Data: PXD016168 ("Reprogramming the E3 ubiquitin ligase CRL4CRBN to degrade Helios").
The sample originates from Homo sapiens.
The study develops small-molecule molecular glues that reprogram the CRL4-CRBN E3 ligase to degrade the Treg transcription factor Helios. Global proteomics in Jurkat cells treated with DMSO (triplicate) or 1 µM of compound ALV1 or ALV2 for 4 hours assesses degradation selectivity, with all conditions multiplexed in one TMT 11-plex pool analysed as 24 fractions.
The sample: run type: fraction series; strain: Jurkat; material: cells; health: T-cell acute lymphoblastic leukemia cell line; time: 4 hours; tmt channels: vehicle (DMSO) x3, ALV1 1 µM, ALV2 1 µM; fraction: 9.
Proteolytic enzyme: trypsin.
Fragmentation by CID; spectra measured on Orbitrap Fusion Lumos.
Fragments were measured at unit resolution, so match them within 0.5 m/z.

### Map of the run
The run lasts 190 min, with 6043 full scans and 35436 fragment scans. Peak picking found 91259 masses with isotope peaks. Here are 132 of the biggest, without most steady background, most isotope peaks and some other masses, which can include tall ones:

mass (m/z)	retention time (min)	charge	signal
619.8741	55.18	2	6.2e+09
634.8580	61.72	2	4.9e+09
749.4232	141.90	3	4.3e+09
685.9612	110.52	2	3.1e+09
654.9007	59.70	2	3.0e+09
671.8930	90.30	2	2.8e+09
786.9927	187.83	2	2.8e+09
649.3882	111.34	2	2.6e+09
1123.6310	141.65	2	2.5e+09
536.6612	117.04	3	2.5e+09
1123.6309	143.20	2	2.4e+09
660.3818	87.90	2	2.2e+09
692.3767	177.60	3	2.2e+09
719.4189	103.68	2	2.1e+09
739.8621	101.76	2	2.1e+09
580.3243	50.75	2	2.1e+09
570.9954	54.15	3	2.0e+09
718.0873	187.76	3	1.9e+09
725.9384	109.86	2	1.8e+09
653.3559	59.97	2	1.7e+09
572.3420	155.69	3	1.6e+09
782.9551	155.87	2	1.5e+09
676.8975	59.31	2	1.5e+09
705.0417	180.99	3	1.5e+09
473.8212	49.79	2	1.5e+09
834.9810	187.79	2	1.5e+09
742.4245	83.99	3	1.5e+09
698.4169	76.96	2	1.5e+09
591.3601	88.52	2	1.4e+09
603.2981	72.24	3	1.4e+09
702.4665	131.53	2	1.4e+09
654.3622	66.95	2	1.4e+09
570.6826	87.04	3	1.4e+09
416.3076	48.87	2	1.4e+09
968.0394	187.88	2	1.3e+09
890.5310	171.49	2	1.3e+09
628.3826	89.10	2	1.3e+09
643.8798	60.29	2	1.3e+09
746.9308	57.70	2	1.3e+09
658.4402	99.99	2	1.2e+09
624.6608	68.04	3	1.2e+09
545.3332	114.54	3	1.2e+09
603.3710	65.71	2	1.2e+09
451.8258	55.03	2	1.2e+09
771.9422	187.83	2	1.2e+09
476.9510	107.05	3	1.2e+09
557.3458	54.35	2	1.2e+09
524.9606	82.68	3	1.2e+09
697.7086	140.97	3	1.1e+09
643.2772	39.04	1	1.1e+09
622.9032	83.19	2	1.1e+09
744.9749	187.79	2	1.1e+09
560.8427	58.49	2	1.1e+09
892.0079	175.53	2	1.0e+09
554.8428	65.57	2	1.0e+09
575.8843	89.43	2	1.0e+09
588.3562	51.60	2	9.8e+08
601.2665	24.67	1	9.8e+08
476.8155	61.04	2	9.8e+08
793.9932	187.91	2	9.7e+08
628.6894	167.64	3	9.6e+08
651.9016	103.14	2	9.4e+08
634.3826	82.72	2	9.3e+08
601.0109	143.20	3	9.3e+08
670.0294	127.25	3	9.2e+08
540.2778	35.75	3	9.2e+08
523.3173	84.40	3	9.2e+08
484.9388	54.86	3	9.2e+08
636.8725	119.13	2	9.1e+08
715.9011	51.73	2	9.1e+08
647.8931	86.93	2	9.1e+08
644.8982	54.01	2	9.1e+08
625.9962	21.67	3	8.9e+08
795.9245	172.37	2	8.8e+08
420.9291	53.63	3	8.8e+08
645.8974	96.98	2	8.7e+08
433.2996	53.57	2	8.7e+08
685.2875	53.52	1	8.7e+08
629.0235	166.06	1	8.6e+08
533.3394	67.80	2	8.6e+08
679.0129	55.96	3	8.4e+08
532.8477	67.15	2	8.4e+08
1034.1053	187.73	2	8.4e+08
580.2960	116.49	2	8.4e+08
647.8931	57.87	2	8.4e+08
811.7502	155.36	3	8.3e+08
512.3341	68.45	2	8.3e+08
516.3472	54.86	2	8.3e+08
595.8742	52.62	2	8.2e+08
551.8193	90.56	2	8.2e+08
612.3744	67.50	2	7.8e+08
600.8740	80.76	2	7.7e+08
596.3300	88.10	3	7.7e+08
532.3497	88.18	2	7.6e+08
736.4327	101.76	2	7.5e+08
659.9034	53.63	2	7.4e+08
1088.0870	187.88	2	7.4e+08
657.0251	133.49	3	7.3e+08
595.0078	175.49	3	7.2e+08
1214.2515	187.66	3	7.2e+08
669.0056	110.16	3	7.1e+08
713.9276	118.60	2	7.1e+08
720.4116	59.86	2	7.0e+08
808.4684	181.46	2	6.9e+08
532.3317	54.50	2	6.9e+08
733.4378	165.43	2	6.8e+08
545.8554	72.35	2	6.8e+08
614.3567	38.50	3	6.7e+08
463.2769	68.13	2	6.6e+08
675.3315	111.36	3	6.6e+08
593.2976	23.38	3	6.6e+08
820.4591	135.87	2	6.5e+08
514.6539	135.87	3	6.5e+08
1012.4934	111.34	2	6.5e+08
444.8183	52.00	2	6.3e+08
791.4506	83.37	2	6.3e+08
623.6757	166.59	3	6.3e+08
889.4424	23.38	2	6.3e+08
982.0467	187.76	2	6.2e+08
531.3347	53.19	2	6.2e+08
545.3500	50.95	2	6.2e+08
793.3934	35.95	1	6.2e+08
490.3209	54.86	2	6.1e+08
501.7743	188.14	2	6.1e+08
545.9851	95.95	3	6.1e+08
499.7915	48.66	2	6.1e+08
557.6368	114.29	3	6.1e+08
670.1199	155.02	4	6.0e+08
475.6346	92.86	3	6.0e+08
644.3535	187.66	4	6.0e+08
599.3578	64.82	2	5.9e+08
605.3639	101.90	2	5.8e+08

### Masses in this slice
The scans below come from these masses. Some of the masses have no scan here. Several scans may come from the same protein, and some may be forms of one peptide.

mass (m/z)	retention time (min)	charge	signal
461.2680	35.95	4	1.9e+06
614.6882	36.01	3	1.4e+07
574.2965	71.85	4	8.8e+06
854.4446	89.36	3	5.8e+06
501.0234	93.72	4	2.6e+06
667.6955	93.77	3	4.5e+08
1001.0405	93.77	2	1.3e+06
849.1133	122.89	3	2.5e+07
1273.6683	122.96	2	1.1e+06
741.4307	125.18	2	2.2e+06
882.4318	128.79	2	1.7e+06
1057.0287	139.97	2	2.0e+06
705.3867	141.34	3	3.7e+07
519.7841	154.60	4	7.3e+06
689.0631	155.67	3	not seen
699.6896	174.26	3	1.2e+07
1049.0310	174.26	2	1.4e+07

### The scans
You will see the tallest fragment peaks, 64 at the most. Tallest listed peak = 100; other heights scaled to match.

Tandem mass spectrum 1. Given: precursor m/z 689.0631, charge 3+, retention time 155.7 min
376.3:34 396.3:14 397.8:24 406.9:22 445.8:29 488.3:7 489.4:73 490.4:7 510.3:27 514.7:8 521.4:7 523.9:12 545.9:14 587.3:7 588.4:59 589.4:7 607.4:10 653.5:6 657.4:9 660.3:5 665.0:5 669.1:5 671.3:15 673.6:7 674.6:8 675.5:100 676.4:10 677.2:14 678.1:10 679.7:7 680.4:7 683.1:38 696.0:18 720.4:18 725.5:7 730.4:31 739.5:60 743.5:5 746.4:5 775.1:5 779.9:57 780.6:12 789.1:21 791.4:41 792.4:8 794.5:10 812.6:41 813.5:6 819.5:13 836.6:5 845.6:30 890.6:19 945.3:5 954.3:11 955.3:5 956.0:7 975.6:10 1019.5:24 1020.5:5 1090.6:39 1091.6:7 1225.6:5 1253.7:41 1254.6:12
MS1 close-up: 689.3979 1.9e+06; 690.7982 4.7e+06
Rank 1: (+229.16)-DYVLAVEAYHSVIK(+229.16)
Est. probability: 0.99
Fragment ions: [(376.3, "y1+"), (396.3, "b5++"), (406.9, "y5++"), (445.8, "b6++"), (488.3, "y6++"), (489.4, "y2+"), (510.3, "b7++"), (523.9, "y7++"), (545.9, "b8++"), (588.4, "y3+"), (607.4, "b3+"), (657.4, "y4-H2O+"), (673.6, "y10++"), (675.5, "y4+"), (676.4, "y4+ M+1"), (683.1, "parent-H2O+++"), (696.0, "b10++"), (720.4, "b4+"), (739.5, "b11++"), (779.9, "y12++ or b12-H2O++"), (789.1, "b12++"), (791.4, "b5+"), (792.4, "b5+ M+1"), (794.5, "y5-H2O+"), (812.6, "y5+"), (813.5, "y5+ M+1"), (836.6, "b13-H2O++"), (845.6, "b13++"), (890.6, "b6+"), (975.6, "y6+"), (1019.5, "b7+"), (1020.5, "b7+ M+1"), (1090.6, "b8+"), (1091.6, "b8+ M+1"), (1253.7, "b9+"), (1254.6, "b9+ M+1")]

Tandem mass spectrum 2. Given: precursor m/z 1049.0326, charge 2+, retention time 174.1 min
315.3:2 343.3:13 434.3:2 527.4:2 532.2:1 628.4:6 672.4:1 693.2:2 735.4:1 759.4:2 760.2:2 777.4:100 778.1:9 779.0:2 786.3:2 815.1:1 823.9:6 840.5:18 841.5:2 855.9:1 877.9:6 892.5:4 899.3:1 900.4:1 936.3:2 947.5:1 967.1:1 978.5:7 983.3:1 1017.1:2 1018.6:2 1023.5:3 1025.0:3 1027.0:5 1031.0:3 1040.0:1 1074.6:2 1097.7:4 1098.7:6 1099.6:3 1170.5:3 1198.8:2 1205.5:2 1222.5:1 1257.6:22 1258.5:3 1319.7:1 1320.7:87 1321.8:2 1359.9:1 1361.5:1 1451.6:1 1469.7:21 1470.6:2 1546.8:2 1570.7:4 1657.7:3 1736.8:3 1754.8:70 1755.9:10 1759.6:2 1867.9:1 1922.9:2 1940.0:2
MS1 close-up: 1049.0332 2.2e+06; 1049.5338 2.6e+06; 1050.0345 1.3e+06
Rank 1: (+229.16)-IPSTPDSFMDPASALYR
Est. probability: 0.99
Fragment ions: [(315.3, "a1+"), (343.3, "b1+"), (628.4, "b4+"), (759.4, "y7-H2O+"), (777.4, "y7+"), (840.5, "b6+"), (841.5, "b6+ M+1"), (877.9, "y16++"), (892.5, "y8+"), (1023.5, "y9+"), (1074.6, "b8+"), (1170.5, "y10+"), (1257.6, "y11+"), (1258.5, "y11+ M+1"), (1320.7, "b10+"), (1321.8, "b10+ M+1"), (1451.6, "y13-H2O+"), (1469.7, "y13+"), (1570.7, "y14+"), (1657.7, "y15+"), (1736.8, "y16-H2O+"), (1754.8, "y16+"), (1755.9, "y16+ M+1"), (1922.9, "b16+")]

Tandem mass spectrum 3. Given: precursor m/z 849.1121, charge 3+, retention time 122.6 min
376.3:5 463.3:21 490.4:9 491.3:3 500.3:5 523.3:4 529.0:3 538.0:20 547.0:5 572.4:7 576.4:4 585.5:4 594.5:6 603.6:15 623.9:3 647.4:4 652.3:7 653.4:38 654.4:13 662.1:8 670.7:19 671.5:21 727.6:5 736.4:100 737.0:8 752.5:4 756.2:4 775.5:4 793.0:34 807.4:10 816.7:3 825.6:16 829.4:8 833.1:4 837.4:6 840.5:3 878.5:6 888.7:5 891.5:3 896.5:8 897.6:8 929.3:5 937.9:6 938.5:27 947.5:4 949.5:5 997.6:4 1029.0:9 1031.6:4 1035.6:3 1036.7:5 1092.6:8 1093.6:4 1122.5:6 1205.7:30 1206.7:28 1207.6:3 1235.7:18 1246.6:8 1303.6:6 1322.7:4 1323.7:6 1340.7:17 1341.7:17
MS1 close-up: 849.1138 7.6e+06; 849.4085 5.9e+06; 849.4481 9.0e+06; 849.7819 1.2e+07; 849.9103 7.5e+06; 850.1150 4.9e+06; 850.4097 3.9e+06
Rank 1: (+229.16)-GVSVSSSTTGLPDMTGSVYNK(+229.16)
Est. probability: 0.99
Fragment ions: [(376.3, "y1+"), (490.4, "y2+"), (491.3, "y2+ M+1"), (538.0, "b10-H2O++"), (547.0, "b10++"), (572.4, "b4+"), (603.6, "b11++"), (653.4, "y3+"), (654.4, "y3+ M+1"), (662.1, "y10-H2O++"), (670.7, "y10++"), (727.6, "y11++"), (752.5, "y4+"), (825.6, "b15++"), (878.5, "y6-H2O+"), (896.5, "y6+"), (897.6, "b17++"), (997.6, "y7+"), (1035.6, "b9+"), (1092.6, "b10+"), (1093.6, "b10+ M+1"), (1205.7, "b11+"), (1206.7, "b11+ M+1"), (1322.7, "y10-H2O+"), (1323.7, "y10-NH3+"), (1340.7, "y10+"), (1341.7, "y10+ M+1")]

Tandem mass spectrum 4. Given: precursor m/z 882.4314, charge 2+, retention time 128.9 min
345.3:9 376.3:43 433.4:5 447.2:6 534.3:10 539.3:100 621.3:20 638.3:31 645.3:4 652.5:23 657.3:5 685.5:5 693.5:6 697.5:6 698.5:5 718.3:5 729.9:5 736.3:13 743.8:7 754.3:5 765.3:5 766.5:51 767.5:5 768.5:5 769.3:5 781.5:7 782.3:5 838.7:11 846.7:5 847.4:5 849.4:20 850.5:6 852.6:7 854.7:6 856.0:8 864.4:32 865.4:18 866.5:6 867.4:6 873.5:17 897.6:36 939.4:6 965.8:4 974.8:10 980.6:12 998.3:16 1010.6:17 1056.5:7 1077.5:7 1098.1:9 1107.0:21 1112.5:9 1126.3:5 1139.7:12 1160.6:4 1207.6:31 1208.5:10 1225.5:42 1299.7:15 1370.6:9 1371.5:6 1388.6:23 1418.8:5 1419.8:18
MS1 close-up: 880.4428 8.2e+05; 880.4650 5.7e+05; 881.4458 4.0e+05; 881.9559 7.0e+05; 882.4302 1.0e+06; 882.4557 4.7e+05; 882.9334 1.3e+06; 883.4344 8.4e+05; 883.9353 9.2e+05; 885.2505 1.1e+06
Rank 1: EYTAC(+57.02)ELMNIYK(+229.16)
Est. probability: 0.99
Fragment ions: [(376.3, "y1+"), (447.2, "b4-H2O+"), (539.3, "y2+"), (652.5, "y3+"), (736.3, "b6-H2O+"), (754.3, "b6+"), (766.5, "y4+"), (767.5, "y4+ M+1"), (849.4, "b7-H2O+"), (850.5, "b7-H2O+ M+1"), (867.4, "b7+"), (873.5, "parent-H2O++"), (897.6, "y5+"), (998.3, "b8+"), (1010.6, "y6+"), (1112.5, "b9+"), (1139.7, "y7+"), (1207.6, "b10-H2O+"), (1225.5, "b10+"), (1299.7, "y8+"), (1370.6, "b11-H2O+"), (1371.5, "b11-H2O+ M+1"), (1388.6, "b11+")]

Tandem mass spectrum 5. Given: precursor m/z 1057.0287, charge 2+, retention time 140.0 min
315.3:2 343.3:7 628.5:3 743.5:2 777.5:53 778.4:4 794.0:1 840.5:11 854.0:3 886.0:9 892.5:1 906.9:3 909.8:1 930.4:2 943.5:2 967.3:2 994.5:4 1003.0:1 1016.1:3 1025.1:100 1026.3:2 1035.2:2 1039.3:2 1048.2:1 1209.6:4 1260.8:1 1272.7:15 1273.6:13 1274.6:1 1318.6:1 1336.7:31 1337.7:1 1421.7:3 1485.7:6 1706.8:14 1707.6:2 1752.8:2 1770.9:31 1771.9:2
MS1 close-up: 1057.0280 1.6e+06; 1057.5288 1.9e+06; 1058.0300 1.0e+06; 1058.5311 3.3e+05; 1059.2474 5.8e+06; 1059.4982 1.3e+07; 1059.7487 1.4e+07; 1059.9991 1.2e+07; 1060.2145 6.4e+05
Compared with scan 2, this peptide measures about 15.99 Da heavier. Recurring here: that scan's b1+, b4+, b6+, y7+ and y8+. Shifted by that mass, divided by the ion's charge: that scan's b10+ to 1336.7, y11+ to 1273.6, y13+ to 1485.7, y16+ to 1770.9, y16++ to 886.0.
Rank 1: (+229.16)-IPSTPDSFM(+15.99)DPASALYR
Est. probability: 0.90
Fragment ions: [(315.3, "a1+"), (343.3, "b1+"), (628.5, "b4+"), (777.5, "y7+"), (778.4, "y7+ M+1"), (840.5, "b6+"), (886.0, "y16++"), (892.5, "y8+"), (1273.6, "y11+"), (1274.6, "y11+ M+1"), (1318.6, "b10-H2O+"), (1336.7, "b10+"), (1337.7, "b10+ M+1"), (1485.7, "y13+"), (1752.8, "y16-H2O+"), (1770.9, "y16+"), (1771.9, "y16+ M+1")]

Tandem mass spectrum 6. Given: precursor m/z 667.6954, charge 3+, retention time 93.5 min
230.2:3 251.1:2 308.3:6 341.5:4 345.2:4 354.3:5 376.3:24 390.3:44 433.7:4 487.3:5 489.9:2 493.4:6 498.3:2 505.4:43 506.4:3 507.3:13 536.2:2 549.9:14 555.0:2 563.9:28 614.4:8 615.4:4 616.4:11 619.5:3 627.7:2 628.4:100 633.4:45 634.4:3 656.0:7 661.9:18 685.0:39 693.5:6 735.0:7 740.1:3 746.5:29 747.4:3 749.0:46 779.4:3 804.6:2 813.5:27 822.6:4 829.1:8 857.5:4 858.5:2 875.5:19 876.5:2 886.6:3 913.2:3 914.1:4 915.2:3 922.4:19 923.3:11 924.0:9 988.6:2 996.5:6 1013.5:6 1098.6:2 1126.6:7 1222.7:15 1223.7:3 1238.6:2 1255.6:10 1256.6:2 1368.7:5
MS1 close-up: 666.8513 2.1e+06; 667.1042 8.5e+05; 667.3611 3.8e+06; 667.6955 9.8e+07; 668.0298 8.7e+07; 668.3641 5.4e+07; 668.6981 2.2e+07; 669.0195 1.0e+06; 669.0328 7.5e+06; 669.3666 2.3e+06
Rank 1: (+229.16)-DRYDSFIELQEK(+229.16)
Est. probability: 0.99
Fragment ions: [(345.2, "b1+"), (376.3, "y1+"), (390.3, "b4++"), (433.7, "b5++"), (487.3, "y2-H2O+"), (498.3, "b6-H2O++"), (505.4, "y2+"), (506.4, "y2+ M+1"), (507.3, "b6++"), (555.0, "b7-H2O++"), (563.9, "b7++"), (616.4, "y3-NH3+"), (628.4, "b8++"), (633.4, "y3+"), (634.4, "y3+ M+1"), (661.9, "parent-H2O+++"), (685.0, "b9++"), (740.1, "b10-H2O++"), (746.5, "y4+"), (747.4, "y4+ M+1"), (749.0, "b10++"), (779.4, "b4+"), (813.5, "b11++"), (829.1, "y11++"), (857.5, "y5-H2O+"), (875.5, "y5+"), (876.5, "y5+ M+1"), (988.6, "y6+"), (996.5, "b6-NH3+"), (1013.5, "b6+"), (1126.6, "b7+"), (1222.7, "y8+"), (1223.7, "y8+ M+1"), (1238.6, "b8-NH3+"), (1255.6, "b8+"), (1256.6, "b8+ M+1"), (1368.7, "b9+")]

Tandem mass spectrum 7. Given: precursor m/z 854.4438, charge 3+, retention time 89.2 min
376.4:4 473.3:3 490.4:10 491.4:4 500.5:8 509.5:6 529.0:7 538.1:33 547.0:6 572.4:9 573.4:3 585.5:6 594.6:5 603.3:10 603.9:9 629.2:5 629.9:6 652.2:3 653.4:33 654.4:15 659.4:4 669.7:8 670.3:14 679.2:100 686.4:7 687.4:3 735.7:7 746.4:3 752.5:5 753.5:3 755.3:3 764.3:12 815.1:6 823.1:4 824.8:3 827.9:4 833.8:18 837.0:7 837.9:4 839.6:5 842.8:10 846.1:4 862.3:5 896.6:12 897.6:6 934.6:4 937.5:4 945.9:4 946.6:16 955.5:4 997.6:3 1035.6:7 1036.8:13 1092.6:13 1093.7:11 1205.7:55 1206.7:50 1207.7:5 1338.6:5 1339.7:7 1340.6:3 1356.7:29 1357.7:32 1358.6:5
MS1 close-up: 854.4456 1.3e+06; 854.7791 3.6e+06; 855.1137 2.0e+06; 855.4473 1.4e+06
Compared with scan 3, the neutral mass is about 16.00 Da heavier. Shared peaks include scan 3's b11+, b11++, y1+, y2+, y3+, y4+, y6+ and y7+. Shifted by that mass, divided by the ion's charge: that scan's b15++ to 833.8, y10+ to 1356.7, y10++ to 679.2.
Rank 1: (+229.16)-GVSVSSSTTGLPDM(+15.99)TGSVYNK(+229.16)
Est. probability: 0.99
Fragment ions: [(376.4, "y1+"), (490.4, "y2+"), (491.4, "y2+ M+1"), (538.1, "b10-H2O++"), (547.0, "b10++"), (572.4, "b4+"), (573.4, "b4+ M+1"), (603.3, "b11++"), (653.4, "y3+"), (654.4, "y3+ M+1"), (659.4, "b5+"), (679.2, "y10++"), (746.4, "b6+"), (752.5, "y4+"), (753.5, "y4+ M+1"), (764.3, "y12++"), (833.8, "b15++"), (839.6, "y5+"), (896.6, "y6+"), (897.6, "y6+ M+1"), (934.6, "b8+"), (997.6, "y7+"), (1035.6, "b9+"), (1036.8, "b19++"), (1092.6, "b10+"), (1205.7, "b11+"), (1206.7, "b11+ M+1"), (1339.7, "y10-NH3+"), (1340.6, "y10-NH3+ M+1"), (1356.7, "y10+")]

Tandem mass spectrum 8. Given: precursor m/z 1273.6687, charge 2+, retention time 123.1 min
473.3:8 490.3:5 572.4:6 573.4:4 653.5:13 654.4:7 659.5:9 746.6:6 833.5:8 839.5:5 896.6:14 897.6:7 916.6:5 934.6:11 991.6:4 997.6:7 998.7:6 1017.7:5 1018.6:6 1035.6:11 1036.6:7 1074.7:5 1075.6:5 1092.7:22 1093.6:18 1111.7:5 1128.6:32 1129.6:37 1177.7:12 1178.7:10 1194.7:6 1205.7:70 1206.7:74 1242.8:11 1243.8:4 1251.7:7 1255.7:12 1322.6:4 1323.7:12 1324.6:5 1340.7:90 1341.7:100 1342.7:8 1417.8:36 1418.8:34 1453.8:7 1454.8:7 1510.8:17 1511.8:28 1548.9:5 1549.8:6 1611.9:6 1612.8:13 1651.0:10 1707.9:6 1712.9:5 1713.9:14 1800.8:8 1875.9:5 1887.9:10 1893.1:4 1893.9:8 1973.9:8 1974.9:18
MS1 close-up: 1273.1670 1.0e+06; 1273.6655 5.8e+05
Rank 1: (+229.16)-GVSVSSSTTGLPDMTGSVYNK(+229.16) via the M+1 peak
Est. probability: 0.99
Fragment ions: [(490.3, "y2+"), (572.4, "b4+"), (653.5, "y3+"), (654.4, "y3+ M+1"), (659.5, "b5+"), (746.6, "b6+"), (833.5, "b7+"), (839.5, "y5+"), (896.6, "y6+"), (897.6, "y6+ M+1"), (916.6, "b8-H2O+"), (934.6, "b8+"), (997.6, "y7+"), (1017.7, "b9-H2O+"), (1018.6, "b9-NH3+"), (1035.6, "b9+"), (1036.6, "b9+ M+1"), (1074.7, "b10-H2O+"), (1092.7, "b10+"), (1093.6, "b10+ M+1"), (1111.7, "y8-NH3+"), (1128.6, "y8+"), (1177.7, "a11+"), (1205.7, "b11+"), (1322.6, "y10-H2O+"), (1323.7, "y10-NH3+"), (1324.6, "y10-NH3+ M+1"), (1340.7, "y10+"), (1417.8, "b13+"), (1418.8, "b13+ M+1"), (1453.8, "y11+"), (1454.8, "y11+ M+1"), (1510.8, "y12+"), (1548.9, "b14+"), (1611.9, "y13+"), (1712.9, "y14+"), (1875.9, "b18-NH3+"), (1893.1, "b18+"), (1973.9, "y17+")]

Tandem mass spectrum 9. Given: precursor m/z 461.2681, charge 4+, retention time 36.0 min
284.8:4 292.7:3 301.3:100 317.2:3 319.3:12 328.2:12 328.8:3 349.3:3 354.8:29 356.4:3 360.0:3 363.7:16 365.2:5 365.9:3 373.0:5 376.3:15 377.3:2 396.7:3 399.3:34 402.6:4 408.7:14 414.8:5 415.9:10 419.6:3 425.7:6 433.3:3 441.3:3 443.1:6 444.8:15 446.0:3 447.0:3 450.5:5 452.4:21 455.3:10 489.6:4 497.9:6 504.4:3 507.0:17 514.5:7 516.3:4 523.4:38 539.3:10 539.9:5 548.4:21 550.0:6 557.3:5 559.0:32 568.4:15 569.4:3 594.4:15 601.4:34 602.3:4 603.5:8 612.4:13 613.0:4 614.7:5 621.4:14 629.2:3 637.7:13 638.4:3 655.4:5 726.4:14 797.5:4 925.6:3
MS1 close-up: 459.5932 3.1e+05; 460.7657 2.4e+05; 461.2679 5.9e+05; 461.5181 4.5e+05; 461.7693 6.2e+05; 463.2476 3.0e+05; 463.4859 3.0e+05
Rank 1: (+229.16)-PQISAAQSTQPQK(+229.16)
Est. probability: 0.99
Fragment ions: [(301.3, "y3++"), (328.2, "b4++"), (363.7, "b5++"), (376.3, "y1+"), (377.3, "y1+ M+1"), (399.3, "b6++"), (415.9, "y5++"), (455.3, "b2+"), (504.4, "y2+"), (507.0, "b8++"), (523.4, "y7++"), (548.4, "b9-H2O++"), (557.3, "b9++"), (559.0, "y8++"), (568.4, "b3+"), (569.4, "b3+ M+1"), (594.4, "y9++"), (601.4, "y3+"), (602.3, "y3+ M+1"), (612.4, "b10-H2O++"), (621.4, "b10++"), (637.7, "y10++"), (655.4, "b4+"), (726.4, "b5+"), (797.5, "b6+"), (925.6, "b7+")]

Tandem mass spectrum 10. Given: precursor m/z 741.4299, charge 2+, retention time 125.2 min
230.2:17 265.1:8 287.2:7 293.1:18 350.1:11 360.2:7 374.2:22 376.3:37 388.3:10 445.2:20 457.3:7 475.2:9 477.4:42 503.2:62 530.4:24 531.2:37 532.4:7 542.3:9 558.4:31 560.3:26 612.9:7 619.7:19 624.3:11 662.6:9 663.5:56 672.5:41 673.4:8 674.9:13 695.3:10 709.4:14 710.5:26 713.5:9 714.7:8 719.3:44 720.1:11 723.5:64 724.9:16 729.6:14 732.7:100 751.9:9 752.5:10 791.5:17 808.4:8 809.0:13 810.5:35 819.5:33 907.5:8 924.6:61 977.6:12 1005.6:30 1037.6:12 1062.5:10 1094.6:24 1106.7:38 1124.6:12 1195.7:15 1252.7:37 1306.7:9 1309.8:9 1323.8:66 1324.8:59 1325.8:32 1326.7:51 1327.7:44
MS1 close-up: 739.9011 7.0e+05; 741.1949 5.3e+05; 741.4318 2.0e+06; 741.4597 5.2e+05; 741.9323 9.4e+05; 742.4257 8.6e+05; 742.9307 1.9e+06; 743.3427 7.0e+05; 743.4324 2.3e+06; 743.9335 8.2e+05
Rank 1: (+229.16)-GTGINFWTK(+229.16)
Est. probability: 0.99
Fragment ions: [(287.2, "b1+"), (360.2, "a2+"), (376.3, "y1+"), (388.3, "b2+"), (445.2, "b3+"), (477.4, "y2+"), (530.4, "a4+"), (558.4, "b4+"), (663.5, "y3+"), (672.5, "b5+"), (673.4, "b5+ M+1"), (732.7, "parent-H2O++"), (791.5, "a6+"), (810.5, "y4+"), (819.5, "b6+"), (907.5, "y5-NH3+"), (924.6, "y5+"), (977.6, "a7+"), (1005.6, "b7+"), (1037.6, "y6+"), (1094.6, "y7+"), (1106.7, "b8+"), (1195.7, "y8+")]

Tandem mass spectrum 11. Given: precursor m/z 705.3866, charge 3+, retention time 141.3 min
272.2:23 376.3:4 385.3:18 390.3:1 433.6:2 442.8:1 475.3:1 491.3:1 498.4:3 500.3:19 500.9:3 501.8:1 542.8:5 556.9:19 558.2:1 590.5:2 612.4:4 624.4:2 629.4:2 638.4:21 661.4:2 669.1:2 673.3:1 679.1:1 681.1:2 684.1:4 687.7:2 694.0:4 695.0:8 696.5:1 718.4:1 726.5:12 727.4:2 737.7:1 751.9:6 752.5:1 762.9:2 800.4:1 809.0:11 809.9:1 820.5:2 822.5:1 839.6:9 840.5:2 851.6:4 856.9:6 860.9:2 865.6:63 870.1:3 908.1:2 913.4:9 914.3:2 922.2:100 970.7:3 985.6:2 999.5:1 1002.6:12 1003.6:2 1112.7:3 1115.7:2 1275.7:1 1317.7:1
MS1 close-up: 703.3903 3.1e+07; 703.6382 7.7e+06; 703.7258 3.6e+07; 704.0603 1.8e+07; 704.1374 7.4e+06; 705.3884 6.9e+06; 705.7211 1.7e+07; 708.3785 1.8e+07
Rank 1: (+229.16)-DHTTLSDIYLNNIIPR
Est. probability: 0.99
Fragment ions: [(272.2, "y2+"), (385.3, "y3+"), (498.4, "y4+"), (500.3, "b7++"), (556.9, "b8++"), (612.4, "y5+"), (638.4, "b9++"), (695.0, "b10++"), (726.5, "y6+"), (727.4, "y6+ M+1"), (751.9, "b11++"), (809.0, "b12++"), (839.6, "y7+"), (840.5, "y7+ M+1"), (865.6, "b13++"), (913.4, "b14-H2O++ or b14-NH3++"), (922.2, "b14++"), (970.7, "b15++"), (1002.6, "y8+"), (1003.6, "y8+ M+1"), (1112.7, "b8+"), (1115.7, "y9+"), (1275.7, "b9+"), (1317.7, "y11+")]

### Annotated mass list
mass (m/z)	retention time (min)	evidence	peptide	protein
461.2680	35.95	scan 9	(+229.16)-PQISAAQSTQPQK(+229.16)	UBAP2
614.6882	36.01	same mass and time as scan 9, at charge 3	(+229.16)-PQISAAQSTQPQK(+229.16)	UBAP2
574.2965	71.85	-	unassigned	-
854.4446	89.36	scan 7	(+229.16)-GVSVSSSTTGLPDM(+15.99)TGSVYNK(+229.16)	UBAP2
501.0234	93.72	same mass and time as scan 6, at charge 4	(+229.16)-DRYDSFIELQEK(+229.16)	FARSB
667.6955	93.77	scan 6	(+229.16)-DRYDSFIELQEK(+229.16)	FARSB
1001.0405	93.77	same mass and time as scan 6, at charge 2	(+229.16)-DRYDSFIELQEK(+229.16)	FARSB
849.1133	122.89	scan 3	(+229.16)-GVSVSSSTTGLPDMTGSVYNK(+229.16)	UBAP2
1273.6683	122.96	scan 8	(+229.16)-GVSVSSSTTGLPDMTGSVYNK(+229.16) via the M+1 peak	UBAP2
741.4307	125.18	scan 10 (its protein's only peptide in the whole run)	(+229.16)-GTGINFWTK(+229.16)	PPP1R12B (rests on one peptide)
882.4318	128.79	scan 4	EYTAC(+57.02)ELMNIYK(+229.16)	FARSB
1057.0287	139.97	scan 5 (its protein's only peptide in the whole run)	(+229.16)-IPSTPDSFM(+15.99)DPASALYR	PSMB4 (rests on one peptide)
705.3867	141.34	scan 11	(+229.16)-DHTTLSDIYLNNIIPR	SRGAP2 (or a close relative)
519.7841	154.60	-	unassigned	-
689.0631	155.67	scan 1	(+229.16)-DYVLAVEAYHSVIK(+229.16)	TRAPPC12
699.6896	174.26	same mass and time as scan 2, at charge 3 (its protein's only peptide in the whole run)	(+229.16)-IPSTPDSFMDPASALYR	PSMB4 (rests on one peptide)
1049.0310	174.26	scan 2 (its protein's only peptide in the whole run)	(+229.16)-IPSTPDSFMDPASALYR	PSMB4 (rests on one peptide)

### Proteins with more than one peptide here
- Scans 3, 7, 8 and 9: 2 peptides of Ubiquitin-associated protein 2 (UBAP2, Q5T6F2). These scans cover residues 17-29 and 1002-1022 of its 1119 residues.
- Scans 4 and 6: 2 peptides of Phenylalanine--tRNA ligase beta subunit (FARSB, Q9NSD9). These scans cover residues 134-145 and 191-202 of its 589 residues.